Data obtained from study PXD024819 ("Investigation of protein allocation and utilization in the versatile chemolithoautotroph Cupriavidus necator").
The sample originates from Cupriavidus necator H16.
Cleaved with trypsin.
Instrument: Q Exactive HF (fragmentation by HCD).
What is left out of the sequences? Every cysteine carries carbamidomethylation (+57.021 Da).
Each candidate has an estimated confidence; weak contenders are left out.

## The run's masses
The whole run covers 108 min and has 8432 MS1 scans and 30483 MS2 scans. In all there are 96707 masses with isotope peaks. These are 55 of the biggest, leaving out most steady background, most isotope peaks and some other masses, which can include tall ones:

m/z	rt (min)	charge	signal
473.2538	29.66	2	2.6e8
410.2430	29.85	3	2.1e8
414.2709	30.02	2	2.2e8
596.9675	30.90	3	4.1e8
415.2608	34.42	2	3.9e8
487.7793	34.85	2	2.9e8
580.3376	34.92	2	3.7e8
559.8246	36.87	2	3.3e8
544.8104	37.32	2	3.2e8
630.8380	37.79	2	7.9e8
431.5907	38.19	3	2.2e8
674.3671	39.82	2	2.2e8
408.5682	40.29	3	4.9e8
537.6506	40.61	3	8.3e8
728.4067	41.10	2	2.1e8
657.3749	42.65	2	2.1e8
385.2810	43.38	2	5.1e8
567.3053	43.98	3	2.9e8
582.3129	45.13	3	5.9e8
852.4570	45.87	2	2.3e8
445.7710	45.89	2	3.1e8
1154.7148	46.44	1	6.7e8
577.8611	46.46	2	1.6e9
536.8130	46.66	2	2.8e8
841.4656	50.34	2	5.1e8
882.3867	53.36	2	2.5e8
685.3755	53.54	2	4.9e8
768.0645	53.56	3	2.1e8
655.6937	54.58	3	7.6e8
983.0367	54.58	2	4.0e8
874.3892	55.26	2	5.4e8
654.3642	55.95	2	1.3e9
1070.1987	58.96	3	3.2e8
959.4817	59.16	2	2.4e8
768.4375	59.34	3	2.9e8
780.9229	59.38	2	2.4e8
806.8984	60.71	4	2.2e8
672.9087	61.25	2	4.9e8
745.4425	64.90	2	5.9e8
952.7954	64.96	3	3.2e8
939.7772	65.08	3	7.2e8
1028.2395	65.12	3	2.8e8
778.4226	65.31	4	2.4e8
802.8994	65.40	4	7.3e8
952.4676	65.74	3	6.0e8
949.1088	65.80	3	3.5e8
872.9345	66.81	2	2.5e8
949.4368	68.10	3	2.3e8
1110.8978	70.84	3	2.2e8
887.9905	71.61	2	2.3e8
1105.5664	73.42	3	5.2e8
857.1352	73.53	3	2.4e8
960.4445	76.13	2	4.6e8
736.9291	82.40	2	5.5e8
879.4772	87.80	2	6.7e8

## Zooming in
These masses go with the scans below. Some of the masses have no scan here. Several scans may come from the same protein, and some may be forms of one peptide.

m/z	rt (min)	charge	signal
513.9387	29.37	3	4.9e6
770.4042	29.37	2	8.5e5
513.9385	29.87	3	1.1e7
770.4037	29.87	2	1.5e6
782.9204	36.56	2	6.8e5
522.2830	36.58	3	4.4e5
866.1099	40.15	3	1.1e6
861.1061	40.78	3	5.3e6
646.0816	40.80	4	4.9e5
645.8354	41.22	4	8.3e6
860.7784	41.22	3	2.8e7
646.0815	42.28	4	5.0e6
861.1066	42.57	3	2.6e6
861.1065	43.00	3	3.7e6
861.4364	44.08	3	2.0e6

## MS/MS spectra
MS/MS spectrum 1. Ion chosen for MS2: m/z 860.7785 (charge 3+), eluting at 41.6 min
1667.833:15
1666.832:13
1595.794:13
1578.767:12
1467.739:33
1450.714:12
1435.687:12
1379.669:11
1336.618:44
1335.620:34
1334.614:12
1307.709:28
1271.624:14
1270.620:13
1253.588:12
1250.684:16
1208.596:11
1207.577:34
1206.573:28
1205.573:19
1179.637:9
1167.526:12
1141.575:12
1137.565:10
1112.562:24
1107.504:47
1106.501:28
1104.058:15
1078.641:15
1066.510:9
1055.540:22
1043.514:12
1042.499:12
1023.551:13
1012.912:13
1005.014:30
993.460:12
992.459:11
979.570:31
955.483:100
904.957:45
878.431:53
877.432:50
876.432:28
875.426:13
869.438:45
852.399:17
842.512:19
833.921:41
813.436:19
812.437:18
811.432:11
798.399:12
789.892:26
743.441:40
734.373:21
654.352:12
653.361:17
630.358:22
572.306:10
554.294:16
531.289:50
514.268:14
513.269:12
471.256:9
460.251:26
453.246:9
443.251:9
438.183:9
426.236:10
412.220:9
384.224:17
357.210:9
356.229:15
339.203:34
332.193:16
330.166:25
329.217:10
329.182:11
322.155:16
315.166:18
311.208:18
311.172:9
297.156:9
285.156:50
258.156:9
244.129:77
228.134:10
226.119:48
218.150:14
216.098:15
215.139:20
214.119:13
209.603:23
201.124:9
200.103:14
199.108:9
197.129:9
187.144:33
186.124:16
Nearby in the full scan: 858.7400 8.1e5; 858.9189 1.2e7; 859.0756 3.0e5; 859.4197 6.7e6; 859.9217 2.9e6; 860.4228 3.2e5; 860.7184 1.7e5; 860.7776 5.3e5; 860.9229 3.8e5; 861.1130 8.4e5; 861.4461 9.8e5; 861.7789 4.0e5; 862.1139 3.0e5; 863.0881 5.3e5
Fragment ions: internal-TL-CO at 187.144; internal-TL-H2O at 197.129; internal-AQ at 200.103; y(2)-NH3 at 201.124; internal-AAA at 214.119; internal-TL at 215.139; internal-NT at 216.098; y(2) at 218.150; b(3)-H2O at 226.119; internal-LN at 228.134; b(3) at 244.129; internal-TLN-H2O at 311.172; y(3)-NH3 at 315.166; internal-TLN at 329.182; a(4) at 329.217; y(3) at 332.193; b(4)-H2O at 339.203; b(4) at 357.210; b(5)-H2O at 453.246; y(5) at 460.251; b(5) at 471.256; y(6)-NH3 at 514.268; y(6) at 531.289; b(6)-H2O at 554.294; b(6) at 572.306; y(7) at 630.358; b(7)-H2O at 653.361; y(14)(2+) at 654.352; y(15)(2+) at 734.373; y(8) at 743.441; y(16)-NH3(2+) at 789.892; y(16)(2+) at 798.399; y(17)(2+) at 833.921; y(9) at 842.512; y(18)(2+) at 869.438; y(19)(2+) at 904.957; y(20)(2+) at 955.483; y(10) at 979.570; y(21)(2+) at 1005.014; y(22)(2+) at 1055.540; y(11) at 1078.641; y(23)-NH3(2+) at 1104.058; y(23)(2+) at 1112.562; b(26)-H2O(2+) at 1208.596; y(13) at 1250.684; y(14) at 1307.709; y(15)-NH3 at 1450.714; y(15) at 1467.739; y(16)-NH3 at 1578.767; y(16) at 1595.794; y(17) at 1666.832; y(17)+i at 1667.833
Peptide candidates:
1) AATLNTVTAAAQCGGDVHVLVAGANAK (prob. 0.99)

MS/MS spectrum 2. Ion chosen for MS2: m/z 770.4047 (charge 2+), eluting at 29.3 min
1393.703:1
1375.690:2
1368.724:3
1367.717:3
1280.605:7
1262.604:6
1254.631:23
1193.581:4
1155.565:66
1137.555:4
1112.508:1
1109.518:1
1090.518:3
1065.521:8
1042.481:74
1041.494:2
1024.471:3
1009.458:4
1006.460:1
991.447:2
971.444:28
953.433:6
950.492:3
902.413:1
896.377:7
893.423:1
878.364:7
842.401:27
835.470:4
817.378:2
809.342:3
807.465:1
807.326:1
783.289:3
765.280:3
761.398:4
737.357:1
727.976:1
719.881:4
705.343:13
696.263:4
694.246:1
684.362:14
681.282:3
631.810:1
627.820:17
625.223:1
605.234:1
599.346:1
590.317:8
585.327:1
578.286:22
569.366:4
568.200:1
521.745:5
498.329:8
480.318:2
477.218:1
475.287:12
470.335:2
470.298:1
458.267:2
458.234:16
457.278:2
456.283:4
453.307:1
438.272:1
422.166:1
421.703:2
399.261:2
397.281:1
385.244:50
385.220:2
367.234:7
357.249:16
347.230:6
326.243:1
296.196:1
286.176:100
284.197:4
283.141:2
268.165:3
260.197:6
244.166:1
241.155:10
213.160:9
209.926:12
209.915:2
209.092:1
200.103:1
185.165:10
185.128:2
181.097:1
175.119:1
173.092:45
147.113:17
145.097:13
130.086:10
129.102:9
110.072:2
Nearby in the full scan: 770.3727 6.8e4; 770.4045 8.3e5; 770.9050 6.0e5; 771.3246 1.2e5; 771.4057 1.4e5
Fragment ions: immonium H at 110.072; y(1)-H2O at 129.102; y(1)-NH3 at 130.086; a(2) at 145.097; y(1) at 147.113; b(2) at 173.092; internal-AL at 185.128; internal-LV-CO at 185.165; internal-LV at 213.160; y(2) at 260.197; b(3)-H2O at 268.165; internal-ALV at 284.197; b(3) at 286.176; internal-LVI at 326.243; y(3) at 347.230; a(4) at 357.249; b(4)-H2O at 367.234; b(4) at 385.244; internal-ALVI at 397.281; y(7)(2+) at 421.703; y(4)-H2O at 457.278; a(5) at 470.335; y(4) at 475.287; y(8)-H2O(2+) at 477.218; b(5)-H2O at 480.318; b(5) at 498.329; y(9)(2+) at 521.745; b(6) at 569.366; y(10)(2+) at 578.286; y(5) at 590.317; y(11)(2+) at 627.820; b(12)-H2O(2+) at 631.810; y(12)(2+) at 684.362; y(6) at 705.343; y(13)(2+) at 719.881; precursor-H2O(2+) at 761.398; b(8) at 835.470; y(7) at 842.401; b(9) at 950.492; y(8)-H2O at 953.433; y(8) at 971.444; y(9)-H2O at 1024.471; y(9) at 1042.481; b(10) at 1065.521; y(10)-H2O at 1137.555; y(10) at 1155.565; b(11) at 1193.581; y(11) at 1254.631; b(12)-H2O at 1262.604; b(12) at 1280.605; y(12) at 1367.717; y(12)+i at 1368.724; b(13)-H2O at 1375.690; b(13) at 1393.703
Peptide candidates:
1) TALVIAEHDN[Deamidated]QSIK (prob. 0.99)

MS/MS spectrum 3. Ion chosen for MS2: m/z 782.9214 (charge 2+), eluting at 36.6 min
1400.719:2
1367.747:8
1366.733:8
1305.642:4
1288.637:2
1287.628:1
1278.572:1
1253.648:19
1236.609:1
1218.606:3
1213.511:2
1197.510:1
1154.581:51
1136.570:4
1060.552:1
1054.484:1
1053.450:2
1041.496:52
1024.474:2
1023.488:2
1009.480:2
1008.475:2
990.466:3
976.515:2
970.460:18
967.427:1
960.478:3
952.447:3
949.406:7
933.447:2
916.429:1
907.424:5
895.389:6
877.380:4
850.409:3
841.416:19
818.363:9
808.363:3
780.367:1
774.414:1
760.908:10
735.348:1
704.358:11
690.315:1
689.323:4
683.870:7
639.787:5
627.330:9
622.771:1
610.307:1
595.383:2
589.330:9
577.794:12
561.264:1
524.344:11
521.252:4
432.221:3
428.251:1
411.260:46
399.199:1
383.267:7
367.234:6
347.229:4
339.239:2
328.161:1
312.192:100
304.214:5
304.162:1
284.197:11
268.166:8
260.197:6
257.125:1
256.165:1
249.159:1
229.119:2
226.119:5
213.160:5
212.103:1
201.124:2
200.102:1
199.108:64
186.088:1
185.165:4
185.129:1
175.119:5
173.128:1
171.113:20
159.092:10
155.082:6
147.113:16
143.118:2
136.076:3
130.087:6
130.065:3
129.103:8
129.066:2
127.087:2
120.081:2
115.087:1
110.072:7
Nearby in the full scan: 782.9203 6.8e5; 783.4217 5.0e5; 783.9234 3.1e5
Against scan 2, the neutral mass is about 25.03 Da heavier. The peaks in common include scan 2's y(1), y(2) and y(3). Shifted by that mass: scan 2's b(11) to 1218.606, b(12) to 1305.642.
Fragment ions: immonium H at 110.072; y(1)-H2O at 129.103; y(1)-NH3 at 130.087; y(1) at 147.113; a(2) at 171.113; internal-SI-CO at 173.128; internal-AL at 185.129; internal-LV-CO at 185.165; b(2) at 199.108; internal-SI at 201.124; internal-LV at 213.160; y(2) at 260.197; a(3) at 284.197; b(3) at 312.192; y(3) at 347.229; a(4) at 383.267; b(4) at 411.260; y(9)(2+) at 521.252; b(5) at 524.344; y(10)(2+) at 577.794; y(5) at 589.330; b(6) at 595.383; y(11)(2+) at 627.330; y(12)(2+) at 683.870; y(6) at 704.358; precursor-NH3(2+) at 774.414; y(7) at 841.416; y(8)-H2O at 952.447; y(8) at 970.460; b(9) at 976.515; y(9)-H2O at 1023.488; y(9)-NH3 at 1024.474; y(9) at 1041.496; y(10)-H2O at 1136.570; y(10) at 1154.581; b(11) at 1218.606; y(11) at 1253.648; b(12)-H2O at 1287.628; b(12)-H2O+i at 1288.637; b(12) at 1305.642; y(12) at 1366.733; y(12)+i at 1367.747; b(13)-H2O at 1400.719
Peptide candidates:
1) [Delta:H(2)C(2)]-TALVIAEHDNQSIK (prob. 0.90)

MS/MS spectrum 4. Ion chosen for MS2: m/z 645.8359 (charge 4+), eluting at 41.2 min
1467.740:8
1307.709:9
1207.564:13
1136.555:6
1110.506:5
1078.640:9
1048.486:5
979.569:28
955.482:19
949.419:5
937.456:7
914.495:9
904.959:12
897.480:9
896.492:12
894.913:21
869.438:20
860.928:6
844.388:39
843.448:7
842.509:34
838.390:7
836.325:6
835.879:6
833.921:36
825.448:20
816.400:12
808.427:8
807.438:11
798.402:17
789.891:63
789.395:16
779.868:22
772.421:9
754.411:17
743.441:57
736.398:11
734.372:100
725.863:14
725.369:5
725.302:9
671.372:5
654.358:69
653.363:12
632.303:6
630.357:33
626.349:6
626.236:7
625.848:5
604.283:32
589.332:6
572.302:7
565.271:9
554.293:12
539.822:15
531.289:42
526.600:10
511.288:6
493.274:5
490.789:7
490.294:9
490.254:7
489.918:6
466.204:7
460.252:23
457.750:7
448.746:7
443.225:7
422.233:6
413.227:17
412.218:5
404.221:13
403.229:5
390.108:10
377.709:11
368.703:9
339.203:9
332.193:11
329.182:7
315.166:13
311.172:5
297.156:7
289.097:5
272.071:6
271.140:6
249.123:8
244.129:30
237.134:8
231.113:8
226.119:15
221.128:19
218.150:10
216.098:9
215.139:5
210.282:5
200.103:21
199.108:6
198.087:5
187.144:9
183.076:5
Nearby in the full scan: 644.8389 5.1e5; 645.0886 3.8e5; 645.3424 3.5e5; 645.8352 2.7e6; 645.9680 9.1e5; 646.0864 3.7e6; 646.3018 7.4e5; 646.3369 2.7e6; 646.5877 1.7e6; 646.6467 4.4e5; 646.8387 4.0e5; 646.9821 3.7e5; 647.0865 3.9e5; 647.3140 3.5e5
The same neutral mass as scan 1, at another charge and at about the same time. The peaks in common include scan 1's y(14)(2+), y(15), y(15)(2+), y(16)(2+), y(17)(2+), y(18)(2+), y(19)(2+) and y(20)(2+).
Fragment ions: internal-TL-CO at 187.144; internal-NT-H2O at 198.087; internal-AQ at 200.103; internal-TL at 215.139; internal-NT at 216.098; y(2) at 218.150; b(3)-H2O at 226.119; internal-VH at 237.134; b(3) at 244.129; internal-AAQ at 271.140; internal-QC at 289.097; internal-TLN-H2O at 311.172; y(3)-NH3 at 315.166; internal-TLN at 329.182; y(3) at 332.193; b(4)-H2O at 339.203; internal-CGGD at 390.108; y(4) at 403.229; y(5)-NH3 at 443.225; y(5) at 460.252; y(15)(3+) at 489.918; y(15)(3+)+i at 490.254; y(6) at 531.289; y(11)(2+) at 539.822; b(6)-H2O at 554.293; b(6) at 572.302; y(13)(2+) at 625.848; y(13)(2+)+i at 626.349; y(7) at 630.357; b(7)-H2O at 653.363; y(14)(2+) at 654.358; b(7) at 671.372; y(15)-H2O(2+) at 725.369; y(15)-NH3(2+) at 725.863; y(15)(2+) at 734.372; y(8) at 743.441; b(8)-H2O at 754.411; b(8) at 772.421; y(16)-H2O(2+) at 789.395; y(16)-NH3(2+) at 789.891; y(16)(2+) at 798.402; b(9)-H2O at 825.448; y(17)(2+) at 833.921; y(9) at 842.509; y(18)-NH3(2+) at 860.928; y(18)(2+) at 869.438; b(10)-H2O at 896.492; y(19)(2+) at 904.959; b(10) at 914.495; y(20)(2+) at 955.482; y(10) at 979.569; y(11) at 1078.640; y(14) at 1307.709; y(15) at 1467.740
Peptide candidates:
1) AATLNTVTAAAQCGGDVHVLVAGANAK (prob. 0.99)

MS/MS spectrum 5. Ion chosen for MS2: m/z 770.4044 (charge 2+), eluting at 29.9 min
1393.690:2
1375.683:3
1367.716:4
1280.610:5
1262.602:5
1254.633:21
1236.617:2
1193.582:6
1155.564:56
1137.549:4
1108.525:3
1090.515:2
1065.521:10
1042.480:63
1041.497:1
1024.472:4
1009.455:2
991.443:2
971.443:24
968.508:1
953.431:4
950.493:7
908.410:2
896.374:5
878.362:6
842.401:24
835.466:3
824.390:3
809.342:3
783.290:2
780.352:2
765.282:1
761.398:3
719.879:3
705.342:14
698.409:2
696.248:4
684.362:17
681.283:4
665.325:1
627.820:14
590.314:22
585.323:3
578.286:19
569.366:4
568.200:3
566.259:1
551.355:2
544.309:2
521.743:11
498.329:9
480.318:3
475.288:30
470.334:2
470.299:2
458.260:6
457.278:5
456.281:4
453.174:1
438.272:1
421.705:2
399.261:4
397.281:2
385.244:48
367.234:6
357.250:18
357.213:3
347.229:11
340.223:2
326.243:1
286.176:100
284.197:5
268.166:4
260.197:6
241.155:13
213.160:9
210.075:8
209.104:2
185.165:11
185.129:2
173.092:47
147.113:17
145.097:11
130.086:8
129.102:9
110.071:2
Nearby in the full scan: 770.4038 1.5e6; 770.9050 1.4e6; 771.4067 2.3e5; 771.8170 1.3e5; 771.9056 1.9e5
The same precursor as scan 2. Recurring here: scan 2's y(9)(2+), y(10), y(10)(2+), y(11), y(11)(2+), y(12), y(12)(2+) and y(13)(2+).
Fragment ions: immonium H at 110.071; y(1)-H2O at 129.102; y(1)-NH3 at 130.086; a(2) at 145.097; y(1) at 147.113; b(2) at 173.092; internal-AL at 185.129; internal-LV-CO at 185.165; internal-LV at 213.160; y(2) at 260.197; b(3)-H2O at 268.166; internal-ALV at 284.197; b(3) at 286.176; internal-LVI at 326.243; y(3) at 347.229; a(4) at 357.250; b(4)-H2O at 367.234; b(4) at 385.244; internal-ALVI at 397.281; y(7)(2+) at 421.705; internal-AEHD at 453.174; y(4)-H2O at 457.278; y(4)-NH3 at 458.260; a(5) at 470.334; y(4) at 475.288; b(5)-H2O at 480.318; b(5) at 498.329; y(9)(2+) at 521.743; b(6)-H2O at 551.355; b(6) at 569.366; y(10)(2+) at 578.286; y(5) at 590.314; y(11)(2+) at 627.820; y(12)(2+) at 684.362; b(7) at 698.409; y(6) at 705.342; y(13)(2+) at 719.879; precursor-H2O(2+) at 761.398; y(7)-H2O at 824.390; b(8) at 835.466; y(7) at 842.401; b(9) at 950.493; y(8)-H2O at 953.431; y(8) at 971.443; y(9)-H2O at 1024.472; y(9) at 1042.480; b(10) at 1065.521; y(10)-H2O at 1137.549; y(10) at 1155.564; b(11) at 1193.582; y(11)-H2O at 1236.617; y(11) at 1254.633; b(12)-H2O at 1262.602; b(12) at 1280.610; y(12) at 1367.716; b(13)-H2O at 1375.683; b(13) at 1393.690
Peptide candidates:
1) TALVIAEHDN[Deamidated]QSIK (prob. 0.99)

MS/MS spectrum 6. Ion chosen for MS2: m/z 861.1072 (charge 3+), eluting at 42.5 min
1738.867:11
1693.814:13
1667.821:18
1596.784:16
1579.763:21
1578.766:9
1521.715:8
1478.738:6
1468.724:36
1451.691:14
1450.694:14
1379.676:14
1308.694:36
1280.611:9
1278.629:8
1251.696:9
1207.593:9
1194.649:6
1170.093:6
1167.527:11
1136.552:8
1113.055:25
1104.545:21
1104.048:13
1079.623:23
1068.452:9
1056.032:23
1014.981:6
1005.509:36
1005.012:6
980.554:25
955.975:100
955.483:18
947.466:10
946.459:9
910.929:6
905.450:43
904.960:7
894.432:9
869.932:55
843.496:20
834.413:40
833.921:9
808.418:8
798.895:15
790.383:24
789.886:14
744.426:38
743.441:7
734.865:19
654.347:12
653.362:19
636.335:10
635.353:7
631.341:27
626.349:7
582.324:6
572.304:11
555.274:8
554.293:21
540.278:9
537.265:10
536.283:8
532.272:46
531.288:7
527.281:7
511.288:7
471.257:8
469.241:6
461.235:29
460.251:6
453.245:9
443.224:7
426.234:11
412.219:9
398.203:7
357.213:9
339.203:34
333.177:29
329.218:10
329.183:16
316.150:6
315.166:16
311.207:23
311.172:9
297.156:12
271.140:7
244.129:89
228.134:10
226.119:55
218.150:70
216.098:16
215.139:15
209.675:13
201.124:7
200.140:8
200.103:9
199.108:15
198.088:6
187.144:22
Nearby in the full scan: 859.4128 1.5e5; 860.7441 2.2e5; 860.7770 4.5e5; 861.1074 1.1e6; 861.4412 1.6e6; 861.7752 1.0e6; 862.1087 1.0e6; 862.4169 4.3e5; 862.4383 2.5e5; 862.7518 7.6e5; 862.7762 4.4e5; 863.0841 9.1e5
Against scan 4, the neutral mass is about 0.99 Da heavier. The peaks in common include scan 4's b(3), b(6) and y(2). Shifted by that mass: that scan's y(3) to 333.177, y(5) to 461.235, y(6) to 532.272, y(7) to 631.341, y(8) to 744.426.
Fragment ions: internal-TL-CO at 187.144; internal-NT-H2O at 198.088; internal-AQ at 200.103; y(2)-H2O at 200.140; y(2)-NH3 at 201.124; internal-TL at 215.139; internal-NT at 216.098; y(2) at 218.150; b(3)-H2O at 226.119; internal-LN at 228.134; b(3) at 244.129; internal-AAQ at 271.140; internal-TLN-H2O at 311.172; y(3)-H2O at 315.166; y(3)-NH3 at 316.150; internal-TLN at 329.183; a(4) at 329.218; y(3) at 333.177; b(4)-H2O at 339.203; b(4) at 357.213; b(5)-H2O at 453.245; y(5) at 461.235; b(5) at 471.257; y(6) at 532.272; b(6)-H2O at 554.293; b(6)-NH3 at 555.274; b(6) at 572.304; y(7) at 631.341; b(7)-H2O at 653.362; b(7)-NH3 at 654.347; y(15)(2+) at 734.865; y(8) at 744.426; y(16)-H2O(2+) at 789.886; y(16)-NH3(2+) at 790.383; y(16)(2+) at 798.895; y(17)(2+) at 834.413; y(9) at 843.496; y(18)(2+) at 869.932; y(19)(2+) at 905.450; b(19)-NH3(2+) at 910.929; y(20)-NH3(2+) at 947.466; y(20)(2+) at 955.975; y(10) at 980.554; y(21)(2+) at 1005.509; y(22)(2+) at 1056.032; y(11) at 1079.623; y(23)-H2O(2+) at 1104.048; y(23)-NH3(2+) at 1104.545; y(23)(2+) at 1113.055; y(12) at 1194.649; y(14) at 1308.694; y(15)-NH3 at 1451.691; y(15) at 1468.724; y(16)-H2O at 1578.766; y(16)-NH3 at 1579.763; y(16) at 1596.784; y(17) at 1667.821; y(18) at 1738.867
Peptide candidates:
1) AATLNTVTAAAQCGGDVHVLVAGAN[Deamidated]AK (prob. 0.99)

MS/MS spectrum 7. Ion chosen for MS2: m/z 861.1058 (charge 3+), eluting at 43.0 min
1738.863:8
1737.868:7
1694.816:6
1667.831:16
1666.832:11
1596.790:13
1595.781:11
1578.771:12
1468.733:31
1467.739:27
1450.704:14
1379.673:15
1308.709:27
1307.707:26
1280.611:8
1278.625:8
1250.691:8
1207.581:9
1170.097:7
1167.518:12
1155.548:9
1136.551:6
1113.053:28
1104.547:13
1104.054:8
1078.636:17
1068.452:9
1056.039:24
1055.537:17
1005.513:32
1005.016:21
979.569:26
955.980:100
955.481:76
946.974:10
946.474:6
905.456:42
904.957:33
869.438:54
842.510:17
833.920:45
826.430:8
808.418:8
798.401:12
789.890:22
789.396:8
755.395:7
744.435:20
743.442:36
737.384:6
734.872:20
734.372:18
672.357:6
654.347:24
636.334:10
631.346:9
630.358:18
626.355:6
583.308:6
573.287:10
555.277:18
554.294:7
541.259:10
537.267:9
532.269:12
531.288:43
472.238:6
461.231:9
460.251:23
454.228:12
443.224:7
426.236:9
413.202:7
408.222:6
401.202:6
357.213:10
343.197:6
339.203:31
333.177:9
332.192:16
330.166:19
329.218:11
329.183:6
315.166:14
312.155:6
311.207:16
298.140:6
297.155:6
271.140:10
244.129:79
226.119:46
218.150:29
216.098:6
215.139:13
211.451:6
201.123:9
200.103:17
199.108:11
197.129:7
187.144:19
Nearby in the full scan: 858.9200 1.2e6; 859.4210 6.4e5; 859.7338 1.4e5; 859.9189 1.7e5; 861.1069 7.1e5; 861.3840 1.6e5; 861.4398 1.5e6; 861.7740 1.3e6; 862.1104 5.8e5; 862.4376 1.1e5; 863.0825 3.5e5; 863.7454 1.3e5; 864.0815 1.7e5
The same precursor as scan 6 and at about the same time. A modification may sit on another residue here, which would move the fragments between the two sites. Recurring here: that scan's b(3), b(4), y(2) and y(23)(2+).
Fragment ions: internal-TL-CO at 187.144; internal-TL-H2O at 197.129; internal-AQ at 200.103; y(2)-NH3 at 201.123; internal-TL at 215.139; y(2) at 218.150; b(3)-H2O at 226.119; b(3) at 244.129; internal-AAQ at 271.140; internal-TLN[Deamidated]-H2O at 312.155; y(3)-NH3 at 315.166; a(4) at 329.218; internal-TLN[Deamidated] at 330.166; y(3) at 332.192; b(4)-H2O at 339.203; internal-VTAA at 343.197; b(4) at 357.213; internal-ATLN[Deamidated] at 401.202; y(5)-NH3 at 443.224; b(5)-H2O at 454.228; y(5) at 460.251; b(5) at 472.238; y(6) at 531.288; b(6)-H2O at 555.277; b(6) at 573.287; y(7) at 630.358; b(7) at 672.357; y(15)(2+) at 734.372; y(15)(2+)+i at 734.872; y(8) at 743.442; b(8)-H2O at 755.395; y(16)-H2O(2+) at 789.396; y(16)-NH3(2+) at 789.890; y(16)(2+) at 798.401; b(9)-H2O at 826.430; y(17)(2+) at 833.920; y(9) at 842.510; y(18)(2+) at 869.438; y(19)(2+) at 904.957; y(19)(2+)+i at 905.456; y(20)-H2O(2+) at 946.474; y(20)-NH3(2+) at 946.974; y(20)(2+) at 955.481; y(20)(2+)+i at 955.980; y(10) at 979.569; y(21)(2+) at 1005.016; y(21)(2+)+i at 1005.513; y(22)(2+) at 1055.537; y(22)(2+)+i at 1056.039; y(11) at 1078.636; y(23)-H2O(2+) at 1104.054; y(23)-NH3(2+) at 1104.547; y(23)(2+) at 1113.053; y(13) at 1250.691; y(14) at 1307.707; y(14)+i at 1308.709; y(15)-NH3 at 1450.704; y(15) at 1467.739; y(15)+i at 1468.733; y(16)-NH3 at 1578.771; y(17) at 1666.832; y(17)+i at 1667.831; y(18) at 1737.868; y(18)+i at 1738.863
Peptide candidates:
1) AATLN[Deamidated]TVTAAAQCGGDVHVLVAGANAK (prob. 0.99)

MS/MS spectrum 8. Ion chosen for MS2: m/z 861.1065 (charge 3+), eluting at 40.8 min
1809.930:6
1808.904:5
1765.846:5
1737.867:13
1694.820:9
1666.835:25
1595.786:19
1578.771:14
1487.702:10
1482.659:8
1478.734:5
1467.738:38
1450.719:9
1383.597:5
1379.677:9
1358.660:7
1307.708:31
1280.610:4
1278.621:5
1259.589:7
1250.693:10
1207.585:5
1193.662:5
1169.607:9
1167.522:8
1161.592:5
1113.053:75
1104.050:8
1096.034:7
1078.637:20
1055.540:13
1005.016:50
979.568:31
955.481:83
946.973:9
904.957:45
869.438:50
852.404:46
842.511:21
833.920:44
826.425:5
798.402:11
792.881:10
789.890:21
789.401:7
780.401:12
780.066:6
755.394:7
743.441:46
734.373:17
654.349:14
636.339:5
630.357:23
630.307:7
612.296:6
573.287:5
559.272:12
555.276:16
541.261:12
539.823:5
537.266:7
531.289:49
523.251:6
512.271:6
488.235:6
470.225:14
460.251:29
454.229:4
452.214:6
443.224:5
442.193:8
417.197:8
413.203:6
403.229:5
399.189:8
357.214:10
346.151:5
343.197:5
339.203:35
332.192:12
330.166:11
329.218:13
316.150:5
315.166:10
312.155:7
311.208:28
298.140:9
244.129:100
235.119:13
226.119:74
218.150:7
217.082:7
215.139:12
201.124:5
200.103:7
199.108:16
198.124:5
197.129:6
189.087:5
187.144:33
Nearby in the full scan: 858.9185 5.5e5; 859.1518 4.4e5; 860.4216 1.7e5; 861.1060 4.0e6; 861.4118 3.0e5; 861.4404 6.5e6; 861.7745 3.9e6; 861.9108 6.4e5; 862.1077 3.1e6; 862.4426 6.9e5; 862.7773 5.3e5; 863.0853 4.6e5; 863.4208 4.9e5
Same precursor as scan 7, but 2 min earlier. Shared peaks include scan 7's y(17)(2+), y(18), y(18)(2+), y(19)(2+), y(20)(2+), y(21)(2+), y(22)(2+) and y(23)(2+).
Fragment ions: internal-TL-CO at 187.144; internal-N[Deamidated]T-CO at 189.087; internal-TL-H2O at 197.129; internal-AQ at 200.103; y(2)-NH3 at 201.124; internal-TL at 215.139; internal-N[Deamidated]T at 217.082; y(2) at 218.150; b(3)-H2O at 226.119; b(3) at 244.129; internal-N[Deamidated]TV-H2O at 298.140; internal-TLN[Deamidated]-H2O at 312.155; y(3)-NH3 at 315.166; internal-N[Deamidated]TV at 316.150; a(4) at 329.218; internal-TLN[Deamidated] at 330.166; y(3) at 332.192; b(4)-H2O at 339.203; internal-VTAA at 343.197; b(4) at 357.214; y(4) at 403.229; internal-N[Deamidated]TVT at 417.197; y(5)-NH3 at 443.224; b(5)-H2O at 454.229; y(5) at 460.251; y(6) at 531.289; y(11)(2+) at 539.823; b(6)-H2O at 555.276; b(6) at 573.287; y(7) at 630.357; y(15)(2+) at 734.373; y(8) at 743.441; b(8)-H2O at 755.394; y(24)(3+) at 780.066; y(24)(3+)+i at 780.401; y(16)-H2O(2+) at 789.401; y(16)-NH3(2+) at 789.890; y(16)(2+) at 798.402; b(9)-H2O at 826.425; y(17)(2+) at 833.920; y(9) at 842.511; y(18)(2+) at 869.438; y(19)(2+) at 904.957; y(20)-NH3(2+) at 946.973; y(20)(2+) at 955.481; y(10) at 979.568; y(21)(2+) at 1005.016; y(22)(2+) at 1055.540; y(11) at 1078.637; y(23)-H2O(2+) at 1104.050; y(23)(2+) at 1113.053; y(12) at 1193.662; y(13) at 1250.693; y(14) at 1307.708; y(15)-NH3 at 1450.719; y(15) at 1467.738; y(16)-NH3 at 1578.771; y(16) at 1595.786; y(17) at 1666.835; y(18) at 1737.867; y(19) at 1808.904
Peptide candidates:
1) AATLN[Deamidated]TVTAAAQCGGDVHVLVAGANAK (prob. 0.99)

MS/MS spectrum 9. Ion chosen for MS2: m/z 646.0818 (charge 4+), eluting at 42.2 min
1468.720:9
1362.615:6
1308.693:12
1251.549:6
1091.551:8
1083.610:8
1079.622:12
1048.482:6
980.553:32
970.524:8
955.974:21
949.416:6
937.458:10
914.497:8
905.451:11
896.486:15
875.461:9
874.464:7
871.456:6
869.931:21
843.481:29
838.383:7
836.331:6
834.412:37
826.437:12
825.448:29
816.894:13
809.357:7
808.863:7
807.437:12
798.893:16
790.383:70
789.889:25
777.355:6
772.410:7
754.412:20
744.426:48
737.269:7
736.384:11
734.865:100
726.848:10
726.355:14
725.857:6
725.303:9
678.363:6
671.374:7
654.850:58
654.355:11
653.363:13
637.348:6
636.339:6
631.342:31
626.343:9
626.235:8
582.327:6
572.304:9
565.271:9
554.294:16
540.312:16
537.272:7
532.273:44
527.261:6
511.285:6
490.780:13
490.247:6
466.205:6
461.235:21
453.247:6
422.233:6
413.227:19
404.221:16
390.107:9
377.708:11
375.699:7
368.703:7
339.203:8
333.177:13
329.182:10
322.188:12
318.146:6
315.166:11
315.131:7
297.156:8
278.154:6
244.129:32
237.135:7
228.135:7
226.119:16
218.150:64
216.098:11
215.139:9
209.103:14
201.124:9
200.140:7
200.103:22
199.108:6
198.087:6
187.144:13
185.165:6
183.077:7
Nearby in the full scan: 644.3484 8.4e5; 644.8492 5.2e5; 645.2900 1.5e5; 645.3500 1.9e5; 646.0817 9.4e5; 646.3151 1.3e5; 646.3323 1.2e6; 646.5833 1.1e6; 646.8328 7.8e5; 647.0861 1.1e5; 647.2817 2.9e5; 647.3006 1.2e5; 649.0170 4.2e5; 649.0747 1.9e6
The same neutral mass as scan 6, at another charge and at about the same time. Shared peaks include scan 6's y(14), y(15), y(15)(2+), y(16)(2+), y(17)(2+), y(18)(2+), y(19)(2+) and y(20)(2+).
Fragment ions: internal-TL-CO at 187.144; internal-NT-H2O at 198.087; internal-AQ at 200.103; y(2)-H2O at 200.140; y(2)-NH3 at 201.124; internal-TL at 215.139; internal-NT at 216.098; y(2) at 218.150; b(3)-H2O at 226.119; internal-LN at 228.135; internal-VH at 237.135; b(3) at 244.129; internal-AGAN[Deamidated] at 315.131; y(3)-H2O at 315.166; internal-TLN at 329.182; y(3) at 333.177; b(4)-H2O at 339.203; internal-CGGD at 390.107; b(5)-H2O at 453.247; y(5) at 461.235; y(15)(3+) at 490.247; y(10)(2+) at 490.780; y(6) at 532.273; y(11)(2+) at 540.312; b(6)-H2O at 554.294; b(6) at 572.304; y(13)(2+) at 626.343; y(7) at 631.342; b(7)-H2O at 653.363; y(14)(2+) at 654.850; b(7) at 671.374; y(15)-H2O(2+) at 725.857; y(15)-NH3(2+) at 726.355; y(15)(2+) at 734.865; y(8) at 744.426; b(8)-H2O at 754.412; y(16)-H2O(2+) at 789.889; y(16)-NH3(2+) at 790.383; y(16)(2+) at 798.893; b(9)-H2O at 825.448; b(9)-NH3 at 826.437; y(17)(2+) at 834.412; y(18)(2+) at 869.931; b(10)-H2O at 896.486; y(19)(2+) at 905.451; b(10) at 914.497; y(20)(2+) at 955.974; y(10) at 980.553; y(11) at 1079.622; y(14) at 1308.693; y(15) at 1468.720
Peptide candidates:
1) AATLNTVTAAAQCGGDVHVLVAGAN[Deamidated]AK (prob. 0.99)

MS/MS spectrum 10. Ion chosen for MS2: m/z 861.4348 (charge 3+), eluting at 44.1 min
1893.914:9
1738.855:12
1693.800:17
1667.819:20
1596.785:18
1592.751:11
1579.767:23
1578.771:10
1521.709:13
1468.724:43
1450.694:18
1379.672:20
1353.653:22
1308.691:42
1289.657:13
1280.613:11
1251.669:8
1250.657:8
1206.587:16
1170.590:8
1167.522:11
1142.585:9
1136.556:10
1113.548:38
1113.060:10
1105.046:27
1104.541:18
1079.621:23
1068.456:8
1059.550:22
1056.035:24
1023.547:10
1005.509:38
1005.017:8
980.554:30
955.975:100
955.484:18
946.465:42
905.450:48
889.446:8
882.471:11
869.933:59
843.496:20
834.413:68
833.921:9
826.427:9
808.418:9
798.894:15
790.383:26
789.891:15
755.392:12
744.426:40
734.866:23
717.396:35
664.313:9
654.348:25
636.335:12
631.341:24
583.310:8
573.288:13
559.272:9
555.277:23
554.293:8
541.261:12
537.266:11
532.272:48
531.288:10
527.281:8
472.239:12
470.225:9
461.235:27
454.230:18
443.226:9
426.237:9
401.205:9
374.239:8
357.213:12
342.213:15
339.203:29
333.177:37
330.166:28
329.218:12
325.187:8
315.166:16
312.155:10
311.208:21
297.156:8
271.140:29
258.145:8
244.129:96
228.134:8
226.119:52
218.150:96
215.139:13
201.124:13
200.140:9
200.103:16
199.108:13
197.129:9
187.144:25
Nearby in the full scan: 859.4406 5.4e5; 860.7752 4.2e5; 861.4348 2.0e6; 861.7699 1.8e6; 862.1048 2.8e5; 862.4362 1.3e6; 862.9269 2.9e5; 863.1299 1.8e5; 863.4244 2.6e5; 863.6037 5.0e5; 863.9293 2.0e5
Relative to scan 6, this peptide measures about 0.98 Da heavier. Recurring here: scan 6's y(17), y(17)(2+), y(18), y(18)(2+), y(19)(2+), y(20)(2+), y(21)(2+) and y(22)(2+). Shifted by that mass, divided by the ion's charge: scan 6's b(5) to 472.239, b(6) to 573.288, y(23)(2+) to 1113.548.
Fragment ions: internal-TL-CO at 187.144; internal-TL-H2O at 197.129; internal-AQ at 200.103; y(2)-H2O at 200.140; y(2)-NH3 at 201.124; internal-TL at 215.139; y(2) at 218.150; b(3)-H2O at 226.119; internal-VAG at 228.134; b(3) at 244.129; internal-AAQ at 271.140; internal-TLN[Deamidated]-H2O at 312.155; y(3)-H2O at 315.166; a(4) at 329.218; internal-TLN[Deamidated] at 330.166; y(3) at 333.177; b(4)-H2O at 339.203; b(4) at 357.213; internal-ATLN[Deamidated] at 401.205; b(5)-H2O at 454.230; y(5) at 461.235; b(5) at 472.239; y(6) at 532.272; b(6)-H2O at 555.277; b(6) at 573.288; y(7) at 631.341; b(7)-H2O at 654.348; y(15)(2+) at 734.866; y(8) at 744.426; b(8)-H2O at 755.392; y(16)-H2O(2+) at 789.891; y(16)-NH3(2+) at 790.383; y(16)(2+) at 798.894; b(9)-H2O at 826.427; y(17)(2+) at 834.413; y(9) at 843.496; y(18)(2+) at 869.933; y(19)(2+) at 905.450; y(20)(2+) at 955.975; y(10) at 980.554; y(21)(2+) at 1005.509; y(22)(2+) at 1056.035; y(11) at 1079.621; y(23)-H2O(2+) at 1104.541; y(23)-H2O(2+)+i at 1105.046; y(23)(2+) at 1113.548; y(13) at 1251.669; y(14) at 1308.691; y(15) at 1468.724; y(16)-H2O at 1578.771; y(16)-NH3 at 1579.767; y(16) at 1596.785; y(17) at 1667.819; y(18) at 1738.855; y(20)-NH3 at 1893.914
Peptide candidates:
1) AATLN[Deamidated]TVTAAAQCGGDVHVLVAGAN[Deamidated]AK (prob. 0.99)

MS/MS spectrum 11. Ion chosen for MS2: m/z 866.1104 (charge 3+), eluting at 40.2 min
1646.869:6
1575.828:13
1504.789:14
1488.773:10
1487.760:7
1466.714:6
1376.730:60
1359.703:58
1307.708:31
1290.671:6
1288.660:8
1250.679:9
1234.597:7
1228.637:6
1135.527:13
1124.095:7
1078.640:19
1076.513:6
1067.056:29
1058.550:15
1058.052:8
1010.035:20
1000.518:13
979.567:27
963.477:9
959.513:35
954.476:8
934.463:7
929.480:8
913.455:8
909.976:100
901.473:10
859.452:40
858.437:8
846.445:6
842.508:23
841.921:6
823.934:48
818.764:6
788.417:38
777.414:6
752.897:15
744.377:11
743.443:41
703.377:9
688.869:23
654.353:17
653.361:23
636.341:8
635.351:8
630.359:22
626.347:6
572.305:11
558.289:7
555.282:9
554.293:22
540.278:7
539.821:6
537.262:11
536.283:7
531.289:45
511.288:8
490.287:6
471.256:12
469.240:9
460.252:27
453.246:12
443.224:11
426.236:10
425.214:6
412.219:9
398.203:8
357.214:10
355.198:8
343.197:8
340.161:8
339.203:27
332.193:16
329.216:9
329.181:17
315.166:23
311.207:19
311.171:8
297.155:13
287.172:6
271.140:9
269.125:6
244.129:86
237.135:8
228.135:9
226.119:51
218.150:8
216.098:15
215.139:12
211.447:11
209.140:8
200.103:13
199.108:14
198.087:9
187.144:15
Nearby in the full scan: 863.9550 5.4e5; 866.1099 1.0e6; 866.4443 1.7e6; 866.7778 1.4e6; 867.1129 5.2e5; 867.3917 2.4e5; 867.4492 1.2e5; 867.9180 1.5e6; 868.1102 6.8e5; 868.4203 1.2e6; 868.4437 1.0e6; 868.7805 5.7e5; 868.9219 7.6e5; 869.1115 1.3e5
Fragment ions: internal-AGA at 200.103; y(2) at 218.150; internal-TAA-H2O at 226.119; internal-VAG at 228.135; internal-TAA at 244.129; internal-AAQ at 271.140; internal-TLN-H2O at 311.171; y(3)-NH3 at 315.166; internal-TLN at 329.181; y(3) at 332.193; internal-VTAA at 343.197; b(4)-H2O at 355.198; y(5)-NH3 at 443.224; y(5) at 460.252; b(5)-H2O at 469.240; y(10)(2+) at 490.287; y(6) at 531.289; y(11)(2+) at 539.821; y(7) at 630.359; y(14)(2+) at 654.353; y(8) at 743.443; b(8) at 788.417; y(9) at 842.508; b(9) at 859.452; b(10)-NH3 at 913.455; y(10) at 979.567; y(11) at 1078.640; y(13) at 1250.679; y(14)-NH3 at 1290.671; y(14) at 1307.708
Peptide candidates:
1) ASTLNTVTAAAQCGGDVHVLVAGANAK (prob. 0.98)

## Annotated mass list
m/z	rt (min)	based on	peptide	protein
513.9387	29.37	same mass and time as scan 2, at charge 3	TALVIAEHDN[Deamidated]QSIK	fixB
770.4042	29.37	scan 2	TALVIAEHDN[Deamidated]QSIK	fixB
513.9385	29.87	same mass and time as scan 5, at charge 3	TALVIAEHDN[Deamidated]QSIK	fixB
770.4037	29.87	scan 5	TALVIAEHDN[Deamidated]QSIK	fixB
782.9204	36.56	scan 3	[Delta:H(2)C(2)]-TALVIAEHDNQSIK	fixB
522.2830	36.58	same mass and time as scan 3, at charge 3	[Delta:H(2)C(2)]-TALVIAEHDNQSIK	fixB
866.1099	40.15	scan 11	ASTLNTVTAAAQCGGDVHVLVAGANAK	a variant or close relative of fixB
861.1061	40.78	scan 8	AATLN[Deamidated]TVTAAAQCGGDVHVLVAGANAK	fixB
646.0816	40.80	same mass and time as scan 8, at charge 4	AATLN[Deamidated]TVTAAAQCGGDVHVLVAGANAK	fixB
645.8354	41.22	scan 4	AATLNTVTAAAQCGGDVHVLVAGANAK	fixB
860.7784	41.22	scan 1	AATLNTVTAAAQCGGDVHVLVAGANAK	fixB
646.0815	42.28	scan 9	AATLNTVTAAAQCGGDVHVLVAGAN[Deamidated]AK	fixB
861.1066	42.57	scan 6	AATLNTVTAAAQCGGDVHVLVAGAN[Deamidated]AK	fixB
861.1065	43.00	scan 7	AATLN[Deamidated]TVTAAAQCGGDVHVLVAGANAK	fixB
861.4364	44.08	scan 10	AATLN[Deamidated]TVTAAAQCGGDVHVLVAGAN[Deamidated]AK	fixB

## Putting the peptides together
- Scans 1, 2, 3, 4, 5, 6, 7, 8, 9, 10 and 11: 3 peptides of Electron transfer flavoprotein subunit alpha (fixB, Q0KDF9) or of its close relatives.